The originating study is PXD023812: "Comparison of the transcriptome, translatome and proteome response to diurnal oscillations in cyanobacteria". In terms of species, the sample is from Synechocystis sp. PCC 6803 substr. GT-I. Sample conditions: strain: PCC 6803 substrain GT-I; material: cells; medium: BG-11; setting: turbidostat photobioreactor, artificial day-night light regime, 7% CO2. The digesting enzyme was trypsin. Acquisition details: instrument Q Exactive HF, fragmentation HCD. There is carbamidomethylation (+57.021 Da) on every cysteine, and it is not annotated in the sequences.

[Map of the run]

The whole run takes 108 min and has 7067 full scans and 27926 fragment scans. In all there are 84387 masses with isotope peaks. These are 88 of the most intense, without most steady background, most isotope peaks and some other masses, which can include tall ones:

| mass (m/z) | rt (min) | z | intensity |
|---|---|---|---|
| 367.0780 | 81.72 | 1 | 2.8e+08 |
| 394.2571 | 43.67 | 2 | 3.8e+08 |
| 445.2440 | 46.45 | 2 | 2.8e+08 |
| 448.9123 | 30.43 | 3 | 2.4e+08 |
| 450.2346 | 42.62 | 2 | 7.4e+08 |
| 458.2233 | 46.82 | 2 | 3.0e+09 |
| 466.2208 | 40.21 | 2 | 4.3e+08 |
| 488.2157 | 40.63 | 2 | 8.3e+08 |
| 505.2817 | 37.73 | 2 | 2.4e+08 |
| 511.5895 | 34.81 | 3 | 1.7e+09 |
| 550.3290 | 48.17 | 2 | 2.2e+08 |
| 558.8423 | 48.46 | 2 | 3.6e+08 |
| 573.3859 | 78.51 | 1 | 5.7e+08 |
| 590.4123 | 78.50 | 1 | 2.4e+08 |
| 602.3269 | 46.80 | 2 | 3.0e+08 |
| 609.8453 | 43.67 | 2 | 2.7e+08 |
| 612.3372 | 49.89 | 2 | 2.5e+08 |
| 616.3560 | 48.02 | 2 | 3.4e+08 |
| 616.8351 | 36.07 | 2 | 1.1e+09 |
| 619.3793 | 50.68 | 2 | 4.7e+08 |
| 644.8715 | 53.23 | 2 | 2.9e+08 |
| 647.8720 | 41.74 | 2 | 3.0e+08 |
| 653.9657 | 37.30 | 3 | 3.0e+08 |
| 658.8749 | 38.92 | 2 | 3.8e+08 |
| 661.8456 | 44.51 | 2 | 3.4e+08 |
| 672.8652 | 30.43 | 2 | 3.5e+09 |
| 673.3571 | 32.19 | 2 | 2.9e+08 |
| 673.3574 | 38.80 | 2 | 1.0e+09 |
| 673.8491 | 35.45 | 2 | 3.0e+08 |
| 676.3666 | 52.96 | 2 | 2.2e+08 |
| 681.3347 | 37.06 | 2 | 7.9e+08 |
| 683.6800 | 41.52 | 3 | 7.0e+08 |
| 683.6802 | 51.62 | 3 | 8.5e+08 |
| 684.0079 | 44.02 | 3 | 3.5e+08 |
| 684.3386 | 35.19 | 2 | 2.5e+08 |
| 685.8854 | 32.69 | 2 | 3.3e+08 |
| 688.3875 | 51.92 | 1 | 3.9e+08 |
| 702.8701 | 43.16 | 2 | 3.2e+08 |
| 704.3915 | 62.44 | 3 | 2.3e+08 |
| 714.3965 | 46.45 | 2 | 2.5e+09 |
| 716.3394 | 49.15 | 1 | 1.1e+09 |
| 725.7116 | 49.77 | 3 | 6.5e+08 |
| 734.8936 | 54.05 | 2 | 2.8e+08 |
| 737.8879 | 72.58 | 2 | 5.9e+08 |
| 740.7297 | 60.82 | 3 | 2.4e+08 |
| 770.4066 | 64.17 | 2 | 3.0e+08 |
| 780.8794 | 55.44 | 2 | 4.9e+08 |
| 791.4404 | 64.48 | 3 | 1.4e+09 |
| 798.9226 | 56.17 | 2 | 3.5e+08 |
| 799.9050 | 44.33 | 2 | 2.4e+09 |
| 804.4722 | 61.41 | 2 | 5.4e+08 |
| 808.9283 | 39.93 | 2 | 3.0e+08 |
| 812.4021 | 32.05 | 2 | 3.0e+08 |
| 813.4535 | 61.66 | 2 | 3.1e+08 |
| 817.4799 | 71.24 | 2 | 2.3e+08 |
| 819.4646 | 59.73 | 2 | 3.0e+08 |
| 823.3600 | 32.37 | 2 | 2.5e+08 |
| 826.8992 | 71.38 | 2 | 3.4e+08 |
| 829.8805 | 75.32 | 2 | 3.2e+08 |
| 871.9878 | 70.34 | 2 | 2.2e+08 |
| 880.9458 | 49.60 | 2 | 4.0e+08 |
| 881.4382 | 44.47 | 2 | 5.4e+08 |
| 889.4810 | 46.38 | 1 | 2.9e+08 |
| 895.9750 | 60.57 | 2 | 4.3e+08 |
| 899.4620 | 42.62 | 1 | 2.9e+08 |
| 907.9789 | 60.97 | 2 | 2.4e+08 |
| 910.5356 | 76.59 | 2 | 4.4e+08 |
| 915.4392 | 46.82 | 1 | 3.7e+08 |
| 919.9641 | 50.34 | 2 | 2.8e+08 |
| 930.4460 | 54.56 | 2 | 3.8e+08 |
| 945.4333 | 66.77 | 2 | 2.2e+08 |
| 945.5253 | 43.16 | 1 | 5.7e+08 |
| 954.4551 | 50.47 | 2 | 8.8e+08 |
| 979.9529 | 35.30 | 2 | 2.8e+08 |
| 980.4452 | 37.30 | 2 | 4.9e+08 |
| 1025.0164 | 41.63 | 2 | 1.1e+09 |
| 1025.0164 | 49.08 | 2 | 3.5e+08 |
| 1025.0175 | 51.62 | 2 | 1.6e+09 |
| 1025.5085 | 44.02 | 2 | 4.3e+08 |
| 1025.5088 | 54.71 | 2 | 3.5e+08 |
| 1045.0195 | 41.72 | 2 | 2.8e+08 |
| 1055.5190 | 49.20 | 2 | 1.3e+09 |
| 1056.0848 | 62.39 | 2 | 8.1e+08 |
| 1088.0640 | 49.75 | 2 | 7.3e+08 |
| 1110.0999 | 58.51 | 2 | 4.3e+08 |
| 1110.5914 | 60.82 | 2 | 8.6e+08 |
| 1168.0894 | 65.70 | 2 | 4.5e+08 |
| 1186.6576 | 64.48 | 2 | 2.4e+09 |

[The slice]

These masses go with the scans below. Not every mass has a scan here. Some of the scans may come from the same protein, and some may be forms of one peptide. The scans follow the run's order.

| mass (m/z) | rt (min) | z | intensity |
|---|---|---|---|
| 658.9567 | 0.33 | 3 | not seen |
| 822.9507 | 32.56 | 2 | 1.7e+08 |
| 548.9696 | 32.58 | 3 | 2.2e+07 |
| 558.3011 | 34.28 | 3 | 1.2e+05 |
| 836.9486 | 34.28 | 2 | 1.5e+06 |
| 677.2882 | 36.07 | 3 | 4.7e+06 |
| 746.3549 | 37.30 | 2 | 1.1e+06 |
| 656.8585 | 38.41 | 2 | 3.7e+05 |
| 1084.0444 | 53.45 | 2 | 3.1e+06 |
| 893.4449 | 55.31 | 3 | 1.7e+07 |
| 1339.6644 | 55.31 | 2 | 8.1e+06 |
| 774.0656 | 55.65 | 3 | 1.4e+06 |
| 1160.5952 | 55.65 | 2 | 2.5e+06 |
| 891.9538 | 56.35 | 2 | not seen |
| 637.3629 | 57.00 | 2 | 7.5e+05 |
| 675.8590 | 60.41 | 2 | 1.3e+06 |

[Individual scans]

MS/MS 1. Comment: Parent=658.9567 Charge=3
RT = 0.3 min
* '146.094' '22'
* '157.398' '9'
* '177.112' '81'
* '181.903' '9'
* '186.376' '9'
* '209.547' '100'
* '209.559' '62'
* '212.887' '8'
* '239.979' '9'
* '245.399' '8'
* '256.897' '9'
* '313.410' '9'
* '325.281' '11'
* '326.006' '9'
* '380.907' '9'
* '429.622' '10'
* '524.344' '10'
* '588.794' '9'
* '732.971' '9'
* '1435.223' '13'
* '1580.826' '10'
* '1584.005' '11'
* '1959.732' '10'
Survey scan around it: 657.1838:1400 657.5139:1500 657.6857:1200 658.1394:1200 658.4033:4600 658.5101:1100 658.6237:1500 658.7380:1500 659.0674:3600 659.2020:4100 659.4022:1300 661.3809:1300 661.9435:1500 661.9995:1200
Best match: no confident match

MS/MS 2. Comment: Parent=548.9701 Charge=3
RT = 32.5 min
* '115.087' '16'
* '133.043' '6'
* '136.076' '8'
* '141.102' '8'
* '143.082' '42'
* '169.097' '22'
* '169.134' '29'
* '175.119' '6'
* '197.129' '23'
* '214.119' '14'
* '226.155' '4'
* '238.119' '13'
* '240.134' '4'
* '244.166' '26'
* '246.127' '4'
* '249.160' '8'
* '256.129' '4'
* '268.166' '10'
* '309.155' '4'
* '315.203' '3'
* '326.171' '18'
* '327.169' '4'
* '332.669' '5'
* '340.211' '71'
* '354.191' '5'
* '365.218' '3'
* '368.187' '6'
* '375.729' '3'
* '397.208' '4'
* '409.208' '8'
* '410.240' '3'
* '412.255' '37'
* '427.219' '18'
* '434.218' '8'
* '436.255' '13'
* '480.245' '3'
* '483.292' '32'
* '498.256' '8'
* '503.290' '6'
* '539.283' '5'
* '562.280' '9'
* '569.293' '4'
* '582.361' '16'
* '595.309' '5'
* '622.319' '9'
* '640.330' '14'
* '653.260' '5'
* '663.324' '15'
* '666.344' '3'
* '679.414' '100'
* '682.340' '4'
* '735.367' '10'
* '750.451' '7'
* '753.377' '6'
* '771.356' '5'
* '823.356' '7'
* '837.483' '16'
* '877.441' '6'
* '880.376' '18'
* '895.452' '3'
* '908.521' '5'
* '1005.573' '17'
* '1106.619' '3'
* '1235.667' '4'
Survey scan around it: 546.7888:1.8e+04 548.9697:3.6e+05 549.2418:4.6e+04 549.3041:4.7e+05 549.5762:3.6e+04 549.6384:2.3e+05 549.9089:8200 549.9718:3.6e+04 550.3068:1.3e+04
Best match: AAAPVETPASAPVAPAPK - 99%
Source protein: Sll1873 protein (sll1873, P74135)
Peak identities: 115.087 a2 | 141.102 internal AP-CO | 143.082 b2 | 169.097 internal AP | 169.134 internal PV-CO | 197.129 internal PV | 214.119 b3 | 226.155 y2-H2O | 238.119 internal PAS-H2O | 240.134 internal AAP | 244.166 y2 | 256.129 internal PAS | 268.166 internal APV | 315.203 y3 | 326.171 internal PVE | 327.169 internal PASA | 340.211 y7++ | 365.218 internal PVAP | 375.729 y8++ | 397.208 internal APVE | 410.240 b5 | 412.255 y4 | 427.219 internal PVET | 436.255 internal PVAPA | 483.292 y5 | 503.290 y11++ | 539.283 b6 | 582.361 y6 | 595.309 internal PVETPA | 622.319 b7-H2O | 640.330 b7 | 679.414 y7 | 750.451 y8 | 837.483 y9 | 877.441 b10-H2O | 895.452 b10 | 908.521 y10 | 1005.573 y11 | 1106.619 y12 | 1235.667 y13
Likely interfering peptide: IYDTCIGCTQCVR, charge 3, m/z 549.24; its peaks: 175.119 y1 | 434.218 y3 | 562.280 y4 | 653.260 b5 | 663.324 y5 | 823.356 y6 | 880.376 y7

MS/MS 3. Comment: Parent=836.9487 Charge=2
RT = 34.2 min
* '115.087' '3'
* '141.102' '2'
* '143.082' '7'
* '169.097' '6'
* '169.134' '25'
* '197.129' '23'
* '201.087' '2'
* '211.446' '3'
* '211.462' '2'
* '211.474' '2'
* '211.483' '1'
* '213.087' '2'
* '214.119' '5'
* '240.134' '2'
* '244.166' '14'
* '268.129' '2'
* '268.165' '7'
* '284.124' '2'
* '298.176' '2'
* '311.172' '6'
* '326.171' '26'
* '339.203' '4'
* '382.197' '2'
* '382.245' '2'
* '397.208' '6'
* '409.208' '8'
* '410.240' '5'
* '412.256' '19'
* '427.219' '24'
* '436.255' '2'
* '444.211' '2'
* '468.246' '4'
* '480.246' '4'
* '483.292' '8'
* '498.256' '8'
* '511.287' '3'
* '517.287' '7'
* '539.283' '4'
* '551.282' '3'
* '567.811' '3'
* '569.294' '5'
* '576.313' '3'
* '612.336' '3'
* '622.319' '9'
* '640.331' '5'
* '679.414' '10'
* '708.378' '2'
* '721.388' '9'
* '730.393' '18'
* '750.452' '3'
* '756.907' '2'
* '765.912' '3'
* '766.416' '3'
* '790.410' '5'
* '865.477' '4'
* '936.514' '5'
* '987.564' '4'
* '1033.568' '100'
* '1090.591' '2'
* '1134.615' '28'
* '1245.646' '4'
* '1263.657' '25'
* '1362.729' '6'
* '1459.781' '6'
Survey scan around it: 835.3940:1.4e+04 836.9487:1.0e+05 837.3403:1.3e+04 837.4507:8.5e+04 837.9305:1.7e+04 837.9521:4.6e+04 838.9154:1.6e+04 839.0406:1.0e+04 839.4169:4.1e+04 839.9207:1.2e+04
Compared with scan 2, the neutral mass is about 27.99 Da heavier. Shared peaks include scan 2's b5, b6, b7, y2, y4, y5, y7 and y8. Moved by the same mass, divided by the ion's charge: scan 2's y9 to 865.477, y10 to 936.514, y11 to 1033.568, y11++ to 517.287, y12 to 1134.615.
Best match: AAAPVETPAS(+27.99)APVAPAPK - 90%
Source protein: Sll1873 protein (sll1873, P74135)
Peak identities: 115.087 a2 | 141.102 internal AP-CO | 143.082 b2 | 169.097 internal AP | 169.134 internal PV-CO | 197.129 internal PV | 214.119 b3 | 240.134 internal AAP | 244.166 y2 | 268.165 internal APV | 284.124 internal PAS(+27.99) | 298.176 y3-NH3 | 311.172 b4 | 326.171 internal PVE | 339.203 internal AAPV | 382.245 a5 | 397.208 internal APVE | 410.240 b5 | 412.256 y4 | 427.219 internal PVET | 436.255 internal PVAPA | 483.292 y5 | 511.287 a6 | 517.287 y11++ | 539.283 b6 | 551.282 internal PAS(+27.99)APV | 567.811 y12++ | 612.336 a7 | 622.319 b7-H2O | 640.331 b7 | 679.414 y7 | 721.388 y15-H2O++ | 730.393 y15++ | 750.452 y8 | 756.907 y16-H2O++ | 765.912 y16++ | 766.416 y16++ 13C | 790.410 b9-H2O | 865.477 y9 | 936.514 y10 | 1033.568 y11 | 1134.615 y12 | 1245.646 y13-H2O | 1263.657 y13 | 1362.729 y14 | 1459.781 y15

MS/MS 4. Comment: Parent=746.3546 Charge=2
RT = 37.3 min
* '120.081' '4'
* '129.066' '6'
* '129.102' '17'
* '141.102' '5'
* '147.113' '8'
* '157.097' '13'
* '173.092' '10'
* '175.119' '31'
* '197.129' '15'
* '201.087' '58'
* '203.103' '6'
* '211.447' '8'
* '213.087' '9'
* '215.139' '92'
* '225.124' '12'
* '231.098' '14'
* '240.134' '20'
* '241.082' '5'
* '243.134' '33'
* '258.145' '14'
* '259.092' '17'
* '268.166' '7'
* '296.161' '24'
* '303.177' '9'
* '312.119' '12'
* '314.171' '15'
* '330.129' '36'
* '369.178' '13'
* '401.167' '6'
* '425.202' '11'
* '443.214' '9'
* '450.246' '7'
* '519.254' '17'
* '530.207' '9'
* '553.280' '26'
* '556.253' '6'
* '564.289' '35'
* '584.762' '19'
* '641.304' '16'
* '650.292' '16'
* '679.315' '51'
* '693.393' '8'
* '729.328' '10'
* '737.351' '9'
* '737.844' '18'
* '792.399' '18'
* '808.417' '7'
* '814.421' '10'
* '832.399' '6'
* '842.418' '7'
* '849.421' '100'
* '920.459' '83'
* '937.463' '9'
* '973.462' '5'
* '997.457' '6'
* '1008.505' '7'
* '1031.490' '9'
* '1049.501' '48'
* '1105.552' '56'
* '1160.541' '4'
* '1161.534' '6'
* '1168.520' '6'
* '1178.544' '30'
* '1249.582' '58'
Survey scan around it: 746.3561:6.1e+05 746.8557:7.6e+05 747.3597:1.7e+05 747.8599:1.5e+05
Best match: EIAEEAGIDNFQR - 99%
Source protein: Ferrochelatase (hemH, P54225)
Peak identities: 120.081 immonium F | 129.066 internal AG | 173.092 internal AE-CO | 175.119 y1 | 201.087 internal AE | 215.139 a2 | 225.124 b2-H2O | 231.098 internal EE-CO | 241.082 internal EE-H2O | 243.134 b2 | 259.092 internal EE | 296.161 b3-H2O | 303.177 y2 | 312.119 internal AEE-H2O | 314.171 b3 | 330.129 internal AEE | 401.167 internal AEEA | 425.202 b4-H2O | 443.214 b4 | 450.246 y3 | 564.289 y4 | 679.315 y5 | 737.351 p-H2O++ | 737.844 p-NH3++ | 792.399 y6 | 832.399 y7-NH3 | 849.421 y7 | 920.459 y8 | 1031.490 y9-H2O | 1049.501 y9 | 1160.541 y10-H2O | 1178.544 y10 | 1249.582 y11

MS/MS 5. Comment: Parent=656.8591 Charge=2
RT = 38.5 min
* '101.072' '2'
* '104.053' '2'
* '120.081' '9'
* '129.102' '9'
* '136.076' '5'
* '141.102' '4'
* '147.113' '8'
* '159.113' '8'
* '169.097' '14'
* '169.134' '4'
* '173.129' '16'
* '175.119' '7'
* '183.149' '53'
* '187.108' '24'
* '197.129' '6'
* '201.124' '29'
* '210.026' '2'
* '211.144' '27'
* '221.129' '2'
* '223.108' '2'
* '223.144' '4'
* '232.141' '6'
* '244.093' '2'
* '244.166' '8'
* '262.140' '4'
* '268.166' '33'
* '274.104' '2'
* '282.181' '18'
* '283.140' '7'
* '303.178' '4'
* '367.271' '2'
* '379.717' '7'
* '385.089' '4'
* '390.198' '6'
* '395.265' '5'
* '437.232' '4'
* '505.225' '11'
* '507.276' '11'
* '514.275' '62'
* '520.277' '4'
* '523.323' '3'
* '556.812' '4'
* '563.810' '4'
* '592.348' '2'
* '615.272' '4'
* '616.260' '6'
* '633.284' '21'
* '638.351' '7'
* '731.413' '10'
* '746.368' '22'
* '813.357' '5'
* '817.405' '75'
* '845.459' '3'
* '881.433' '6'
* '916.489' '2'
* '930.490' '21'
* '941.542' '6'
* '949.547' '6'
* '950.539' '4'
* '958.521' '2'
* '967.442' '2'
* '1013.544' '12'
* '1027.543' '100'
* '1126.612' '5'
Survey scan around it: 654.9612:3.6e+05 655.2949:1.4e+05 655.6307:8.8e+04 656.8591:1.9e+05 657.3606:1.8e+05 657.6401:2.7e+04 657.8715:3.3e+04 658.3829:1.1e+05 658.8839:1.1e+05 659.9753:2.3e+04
Best match: VSVPIAIQDQDK - 99%
Source protein: Adenylate cyclase (cyaA, P73823)
Peak identities: 101.072 immonium Q | 129.102 y1-H2O | 147.113 y1 | 159.113 a2 | 169.097 b2-H2O | 169.134 internal VP-CO | 183.149 internal PI-CO | 187.108 b2 | 197.129 internal VP | 211.144 internal PI | 244.093 internal QD | 262.140 y2 | 268.166 b3-H2O | 282.181 internal PIA | 390.198 y3 | 395.265 internal PIAI | 505.225 y4 | 514.275 y9++ | 523.323 internal PIAIQ | 563.810 y10++ | 615.272 y5-H2O | 616.260 y5-NH3 | 633.284 y5 | 638.351 internal PIAIQD | 746.368 y6 | 817.405 y7 | 930.490 y8 | 1027.543 y9 | 1126.612 y10

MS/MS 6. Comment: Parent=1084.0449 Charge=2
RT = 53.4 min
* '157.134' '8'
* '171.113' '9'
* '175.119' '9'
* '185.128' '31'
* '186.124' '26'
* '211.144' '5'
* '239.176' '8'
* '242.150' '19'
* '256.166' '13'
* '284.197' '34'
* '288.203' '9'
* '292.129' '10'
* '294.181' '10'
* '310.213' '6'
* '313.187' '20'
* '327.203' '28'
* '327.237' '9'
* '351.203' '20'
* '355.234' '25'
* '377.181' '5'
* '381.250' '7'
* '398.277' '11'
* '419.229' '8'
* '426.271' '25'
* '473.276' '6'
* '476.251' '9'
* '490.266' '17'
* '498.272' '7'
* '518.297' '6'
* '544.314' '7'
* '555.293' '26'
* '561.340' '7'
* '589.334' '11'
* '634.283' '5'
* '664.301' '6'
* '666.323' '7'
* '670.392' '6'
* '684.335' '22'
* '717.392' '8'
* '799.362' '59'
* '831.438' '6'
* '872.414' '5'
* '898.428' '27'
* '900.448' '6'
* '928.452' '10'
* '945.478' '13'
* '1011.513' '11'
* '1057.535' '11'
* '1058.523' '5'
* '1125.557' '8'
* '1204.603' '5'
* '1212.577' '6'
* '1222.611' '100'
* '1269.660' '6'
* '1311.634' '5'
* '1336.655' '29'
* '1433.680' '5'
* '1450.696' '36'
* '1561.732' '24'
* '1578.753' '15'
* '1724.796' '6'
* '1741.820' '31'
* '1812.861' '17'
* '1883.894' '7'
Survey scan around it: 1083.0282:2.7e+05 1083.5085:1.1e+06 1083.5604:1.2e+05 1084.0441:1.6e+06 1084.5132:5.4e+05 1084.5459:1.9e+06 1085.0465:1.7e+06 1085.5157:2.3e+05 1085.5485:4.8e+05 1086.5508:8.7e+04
Best match: LAVAAYQNNPNLVDEGFGKF - 99%
Source protein: Ribonuclease HI (rnhA, Q55801)
Peak identities: 157.134 a2 | 171.113 internal AV | 185.128 b2 | 186.124 internal GK | 242.150 internal AVA | 284.197 b3 | 292.129 internal YQ | 294.181 y2 | 313.187 internal AVAA | 327.203 internal NLV | 327.237 a4 | 351.203 y3 | 355.234 b4 | 398.277 a5 | 426.271 b5 | 498.272 y4 | 555.293 y5 | 561.340 a6 | 589.334 b6 | 666.323 y6-H2O | 684.335 y6 | 717.392 b7 | 799.362 y7 | 831.438 b8 | 898.428 y8 | 928.452 b9-NH3 | 945.478 b9 | 1011.513 y9 | 1125.557 y10 | 1204.603 y11-H2O | 1222.611 y11 | 1269.660 b12 | 1336.655 y12 | 1433.680 y13-NH3 | 1450.696 y13 | 1561.732 y14-NH3 | 1578.753 y14 | 1724.796 y15-NH3 | 1741.820 y15 | 1812.861 y16 | 1883.894 y17

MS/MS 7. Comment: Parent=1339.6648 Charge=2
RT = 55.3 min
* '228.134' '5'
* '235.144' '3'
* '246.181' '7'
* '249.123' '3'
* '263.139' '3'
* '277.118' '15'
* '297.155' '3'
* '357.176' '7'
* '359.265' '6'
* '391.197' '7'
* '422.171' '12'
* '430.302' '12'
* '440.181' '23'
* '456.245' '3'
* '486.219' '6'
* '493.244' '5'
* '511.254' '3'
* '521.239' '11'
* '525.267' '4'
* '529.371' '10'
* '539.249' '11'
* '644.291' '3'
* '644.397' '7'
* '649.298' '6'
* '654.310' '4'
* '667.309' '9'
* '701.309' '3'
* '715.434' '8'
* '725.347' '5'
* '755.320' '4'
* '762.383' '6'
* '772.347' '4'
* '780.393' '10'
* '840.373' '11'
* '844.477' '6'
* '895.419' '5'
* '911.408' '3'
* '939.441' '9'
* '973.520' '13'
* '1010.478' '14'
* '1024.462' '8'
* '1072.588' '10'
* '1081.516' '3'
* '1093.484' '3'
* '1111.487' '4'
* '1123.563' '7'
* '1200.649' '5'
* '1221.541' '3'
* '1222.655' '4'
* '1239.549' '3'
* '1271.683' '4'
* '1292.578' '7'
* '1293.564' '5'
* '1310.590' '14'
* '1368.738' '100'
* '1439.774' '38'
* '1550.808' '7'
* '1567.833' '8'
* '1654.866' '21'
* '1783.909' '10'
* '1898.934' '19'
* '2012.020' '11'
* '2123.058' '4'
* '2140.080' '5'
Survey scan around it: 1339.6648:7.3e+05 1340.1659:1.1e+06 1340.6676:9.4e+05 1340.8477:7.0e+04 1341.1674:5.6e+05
Best match: EFYVQLDESQAPAQVEEADVAIVK - 99%
Source protein: Sll1873 protein (sll1873, P74135)
Peak identities: 228.134 internal VQ | 235.144 internal YV-CO | 246.181 y2 | 249.123 a2 | 263.139 internal YV | 277.118 b2 | 297.155 internal QAP | 357.176 internal QLD | 359.265 y3 | 391.197 internal YVQ | 422.171 b3-H2O | 430.302 y4 | 440.181 b3 | 456.245 internal VQLD | 486.219 internal QLDE | 511.254 a4 | 521.239 b4-H2O | 525.267 internal PAQVE | 529.371 y5 | 539.249 b4 | 644.397 y6 | 649.298 b5-H2O | 654.310 internal PAQVEE | 667.309 b5 | 715.434 y7 | 762.383 b6-H2O | 780.393 b6 | 844.477 y8 | 895.419 b7 | 973.520 y9 | 1024.462 b8 | 1072.588 y10 | 1093.484 b9-H2O | 1111.487 b9 | 1200.649 y11 | 1221.541 b10-H2O | 1239.549 b10 | 1271.683 y12 | 1292.578 b11-H2O | 1293.564 b11-NH3 | 1310.590 b11 | 1368.738 y13 | 1439.774 y14 | 1550.808 y15-NH3 | 1567.833 y15 | 1654.866 y16 | 1783.909 y17 | 1898.934 y18 | 2012.020 y19 | 2123.058 y20-NH3 | 2140.080 y20

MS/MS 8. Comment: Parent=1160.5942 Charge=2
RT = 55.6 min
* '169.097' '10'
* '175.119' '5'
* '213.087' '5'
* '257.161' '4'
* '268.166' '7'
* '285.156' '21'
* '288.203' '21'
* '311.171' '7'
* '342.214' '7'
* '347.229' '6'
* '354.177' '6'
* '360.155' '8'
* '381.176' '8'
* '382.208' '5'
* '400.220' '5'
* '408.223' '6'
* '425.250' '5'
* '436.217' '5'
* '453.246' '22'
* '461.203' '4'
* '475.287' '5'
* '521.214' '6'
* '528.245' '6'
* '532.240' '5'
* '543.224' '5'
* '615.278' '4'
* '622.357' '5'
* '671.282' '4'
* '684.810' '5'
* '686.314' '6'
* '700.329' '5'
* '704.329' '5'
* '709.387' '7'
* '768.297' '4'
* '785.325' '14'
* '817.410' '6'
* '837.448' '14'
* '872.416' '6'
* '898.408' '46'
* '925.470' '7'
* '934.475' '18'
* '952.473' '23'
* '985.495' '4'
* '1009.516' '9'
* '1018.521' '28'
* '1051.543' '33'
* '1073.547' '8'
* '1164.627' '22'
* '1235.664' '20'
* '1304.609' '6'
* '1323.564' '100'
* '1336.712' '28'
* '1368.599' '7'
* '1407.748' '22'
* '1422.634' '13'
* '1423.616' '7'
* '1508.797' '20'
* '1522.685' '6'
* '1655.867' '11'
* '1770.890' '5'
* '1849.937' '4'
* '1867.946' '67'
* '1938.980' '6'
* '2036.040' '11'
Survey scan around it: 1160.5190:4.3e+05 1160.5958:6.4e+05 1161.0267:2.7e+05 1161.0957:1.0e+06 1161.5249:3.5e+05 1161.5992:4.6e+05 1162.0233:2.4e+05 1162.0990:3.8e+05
Best match: VGQPAPDFTATAIVDQSFQTVK - 99%
Source protein: Putative peroxiredoxin sll0755 (sll0755, Q55624)
Peak identities: 169.097 internal PA | 213.087 internal PD | 257.161 a3 | 285.156 b3 | 347.229 y3 | 354.177 internal GQPA | 360.155 internal PDF | 381.176 internal PAPD | 382.208 b4 | 425.250 a5 | 436.217 b5-NH3 | 453.246 b5 | 461.203 internal PDFT | 475.287 y4 | 528.245 internal PAPDF | 532.240 internal PDFTA | 622.357 y5 | 709.387 y6 | 837.448 y7 | 925.470 y17-H2O++ | 934.475 y17++ | 952.473 y8 | 1009.516 y19-H2O++ | 1018.521 y19++ | 1051.543 y9 | 1073.547 y20-H2O++ | 1164.627 y10 | 1235.664 y11 | 1336.712 y12 | 1407.748 y13 | 1508.797 y14 | 1655.867 y15 | 1770.890 y16 | 1849.937 y17-H2O | 1867.946 y17 | 1938.980 y18 | 2036.040 y19

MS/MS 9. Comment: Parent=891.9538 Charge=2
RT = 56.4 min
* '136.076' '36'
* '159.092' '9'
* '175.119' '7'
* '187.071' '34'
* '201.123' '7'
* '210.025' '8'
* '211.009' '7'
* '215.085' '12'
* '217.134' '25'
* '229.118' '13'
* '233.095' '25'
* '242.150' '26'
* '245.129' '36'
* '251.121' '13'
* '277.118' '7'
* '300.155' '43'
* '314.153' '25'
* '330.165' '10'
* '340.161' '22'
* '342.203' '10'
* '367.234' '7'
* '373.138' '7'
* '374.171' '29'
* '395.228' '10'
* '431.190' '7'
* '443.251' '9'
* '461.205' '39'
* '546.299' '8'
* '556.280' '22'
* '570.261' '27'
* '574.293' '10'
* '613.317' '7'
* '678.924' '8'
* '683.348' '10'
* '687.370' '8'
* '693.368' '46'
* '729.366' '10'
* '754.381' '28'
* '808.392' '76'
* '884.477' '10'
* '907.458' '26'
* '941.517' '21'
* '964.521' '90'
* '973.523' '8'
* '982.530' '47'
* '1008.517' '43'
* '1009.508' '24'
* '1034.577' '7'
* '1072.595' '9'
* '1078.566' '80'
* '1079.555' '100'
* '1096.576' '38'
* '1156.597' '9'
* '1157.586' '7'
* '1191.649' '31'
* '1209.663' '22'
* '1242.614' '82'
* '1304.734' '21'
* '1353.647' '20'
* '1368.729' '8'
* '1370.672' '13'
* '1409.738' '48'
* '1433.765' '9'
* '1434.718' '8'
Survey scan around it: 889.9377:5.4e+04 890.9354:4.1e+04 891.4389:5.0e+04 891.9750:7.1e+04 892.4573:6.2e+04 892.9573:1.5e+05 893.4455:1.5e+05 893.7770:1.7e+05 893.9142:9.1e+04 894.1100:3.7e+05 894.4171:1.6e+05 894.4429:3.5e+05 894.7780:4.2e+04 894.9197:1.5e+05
Best match: EGILQYATVN(+0.98)NLSFGR - 98%
Source protein: Putative peroxiredoxin sll0755 (sll0755, Q55624)
Peak identities: 136.076 immonium Y | 175.119 y1 | 187.071 b2 | 300.155 b3 | 395.228 b4-H2O | 693.368 y6 | 808.392 y7 | 907.458 y8 | 1008.517 y9 | 1079.555 y10 | 1242.614 y11 | 1353.647 y12-NH3 | 1370.672 y12

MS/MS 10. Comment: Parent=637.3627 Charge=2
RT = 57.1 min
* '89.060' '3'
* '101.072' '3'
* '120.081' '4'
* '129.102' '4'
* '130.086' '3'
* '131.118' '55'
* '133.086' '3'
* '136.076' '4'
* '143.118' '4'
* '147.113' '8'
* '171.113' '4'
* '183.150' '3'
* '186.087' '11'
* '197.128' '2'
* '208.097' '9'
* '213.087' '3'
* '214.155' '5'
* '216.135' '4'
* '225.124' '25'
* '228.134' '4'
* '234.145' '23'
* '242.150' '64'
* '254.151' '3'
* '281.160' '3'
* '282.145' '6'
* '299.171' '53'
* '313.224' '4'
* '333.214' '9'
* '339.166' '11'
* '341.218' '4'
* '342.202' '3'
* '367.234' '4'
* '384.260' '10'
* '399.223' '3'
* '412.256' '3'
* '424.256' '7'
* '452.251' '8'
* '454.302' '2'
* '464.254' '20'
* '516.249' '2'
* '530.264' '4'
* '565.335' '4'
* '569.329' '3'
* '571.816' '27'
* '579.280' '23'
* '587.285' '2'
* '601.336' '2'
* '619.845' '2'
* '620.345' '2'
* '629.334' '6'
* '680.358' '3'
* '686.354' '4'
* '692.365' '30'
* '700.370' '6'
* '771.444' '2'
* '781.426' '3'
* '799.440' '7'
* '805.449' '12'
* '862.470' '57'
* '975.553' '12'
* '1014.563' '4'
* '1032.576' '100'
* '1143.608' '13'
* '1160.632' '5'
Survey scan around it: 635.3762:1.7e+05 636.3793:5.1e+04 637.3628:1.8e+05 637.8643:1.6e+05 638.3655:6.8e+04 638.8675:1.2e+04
Best match: IQGLGLLDMVSK - 99%
Source protein: Lipid II isoglutaminyl synthase (glutamine-hydrolyzing) subunit GatD (gatD, P73734)
Peak identities: 101.072 immonium Q | 129.102 y1-H2O | 130.086 y1-NH3 | 143.118 internal GL-CO | 147.113 y1 | 171.113 internal GL | 186.087 internal QG | 214.155 a2 | 216.135 y2-H2O | 225.124 b2-NH3 | 228.134 internal GLG | 234.145 y2 | 242.150 b2 | 281.160 b3-H2O | 282.145 b3-NH3 | 299.171 b3 | 333.214 y3 | 341.218 internal GLGL | 342.202 internal LLD | 384.260 a4 | 399.223 internal GLLD | 412.256 b4 | 452.251 b5-NH3 | 464.254 y4 | 565.335 b6-NH3 | 571.816 y11-H2O++ | 579.280 y5 | 692.365 y6 | 805.449 y7 | 862.470 y8 | 975.553 y9 | 1014.563 y10-H2O | 1032.576 y10 | 1143.608 y11-NH3 | 1160.632 y11

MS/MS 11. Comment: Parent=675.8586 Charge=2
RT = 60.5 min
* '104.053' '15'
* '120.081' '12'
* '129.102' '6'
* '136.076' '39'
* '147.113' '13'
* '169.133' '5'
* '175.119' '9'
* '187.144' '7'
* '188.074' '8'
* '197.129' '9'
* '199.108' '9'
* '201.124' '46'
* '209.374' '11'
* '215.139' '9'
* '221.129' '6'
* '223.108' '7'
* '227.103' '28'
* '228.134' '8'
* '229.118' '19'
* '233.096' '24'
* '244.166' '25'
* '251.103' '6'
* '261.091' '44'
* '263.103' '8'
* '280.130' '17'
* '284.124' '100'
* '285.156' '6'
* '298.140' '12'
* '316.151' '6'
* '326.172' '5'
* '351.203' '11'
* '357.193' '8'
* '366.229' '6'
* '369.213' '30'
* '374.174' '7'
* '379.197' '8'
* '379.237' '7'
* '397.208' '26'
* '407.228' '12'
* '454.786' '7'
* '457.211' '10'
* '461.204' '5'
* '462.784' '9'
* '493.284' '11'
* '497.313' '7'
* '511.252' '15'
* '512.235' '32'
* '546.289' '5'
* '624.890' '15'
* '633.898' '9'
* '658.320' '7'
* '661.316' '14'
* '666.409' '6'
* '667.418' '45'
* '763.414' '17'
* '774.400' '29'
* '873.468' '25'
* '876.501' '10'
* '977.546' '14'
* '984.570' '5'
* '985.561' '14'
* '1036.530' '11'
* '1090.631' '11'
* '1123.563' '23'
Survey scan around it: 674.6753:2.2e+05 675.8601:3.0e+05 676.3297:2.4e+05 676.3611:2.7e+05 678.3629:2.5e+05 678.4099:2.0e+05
Best match: MELTIGWLYPK - 99%
Source protein: Lipid II isoglutaminyl synthase (glutamine-hydrolyzing) subunit GatD (gatD, P73734)
Peak identities: 104.053 immonium M | 129.102 y1-H2O | 136.076 immonium Y | 147.113 y1 | 233.096 a2 | 244.166 y2 | 261.091 b2 | 357.193 internal IGW | 374.174 b3 | 407.228 y3 | 457.211 b4-H2O | 763.414 y6 | 876.501 y7 | 977.546 y8 | 1090.631 y9
Likely interfering peptide: DISYVIDELER, charge 2, m/z 676.34; its peaks: 175.119 y1 | 229.118 b2 | 316.151 b3 | 546.289 y4 | 661.316 y5 | 774.400 y6 | 873.468 y7 | 1036.530 y8 | 1123.563 y9

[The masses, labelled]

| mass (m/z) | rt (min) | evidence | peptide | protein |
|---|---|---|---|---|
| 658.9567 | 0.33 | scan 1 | not assigned | - |
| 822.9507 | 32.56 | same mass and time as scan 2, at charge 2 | AAAPVETPASAPVAPAPK | Sll1873 protein (P74135) |
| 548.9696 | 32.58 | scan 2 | AAAPVETPASAPVAPAPK | Sll1873 protein (P74135) |
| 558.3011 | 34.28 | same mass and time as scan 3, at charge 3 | AAAPVETPAS(+27.99)APVAPAPK | Sll1873 protein (P74135) |
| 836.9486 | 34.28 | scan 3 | AAAPVETPAS(+27.99)APVAPAPK | Sll1873 protein (P74135) |
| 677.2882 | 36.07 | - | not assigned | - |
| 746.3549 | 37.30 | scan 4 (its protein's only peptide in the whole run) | EIAEEAGIDNFQR | hemH (rests on one peptide) |
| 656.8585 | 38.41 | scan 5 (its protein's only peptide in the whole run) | VSVPIAIQDQDK | cyaA (rests on one peptide) |
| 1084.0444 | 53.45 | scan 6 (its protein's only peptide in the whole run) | LAVAAYQNNPNLVDEGFGKF | rnhA (rests on one peptide) |
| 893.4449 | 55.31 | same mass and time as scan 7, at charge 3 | EFYVQLDESQAPAQVEEADVAIVK | Sll1873 protein (P74135) |
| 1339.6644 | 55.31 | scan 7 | EFYVQLDESQAPAQVEEADVAIVK | Sll1873 protein (P74135) |
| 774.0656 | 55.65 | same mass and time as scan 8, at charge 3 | VGQPAPDFTATAIVDQSFQTVK | sll0755 |
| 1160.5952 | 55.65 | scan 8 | VGQPAPDFTATAIVDQSFQTVK | sll0755 |
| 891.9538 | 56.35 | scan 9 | EGILQYATVN(+0.98)NLSFGR | sll0755 |
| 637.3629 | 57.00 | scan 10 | IQGLGLLDMVSK | gatD |
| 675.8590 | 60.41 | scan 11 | MELTIGWLYPK | gatD |

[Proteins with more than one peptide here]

- Scans 2, 3 and 7: 2 peptides of Sll1873 protein (sll1873, P74135). These scans cover residues 11-34 and 61-78 of its 121 residues.
- Scans 8 and 9: 2 peptides of Putative peroxiredoxin sll0755 (sll0755, Q55624). These scans cover residues 7-28 and 134-149 of its 200 residues.
- Scans 10 and 11: 2 peptides of Lipid II isoglutaminyl synthase (glutamine-hydrolyzing) subunit GatD (gatD, P73734). These scans cover residues 1-11 and 113-124 of its 256 residues.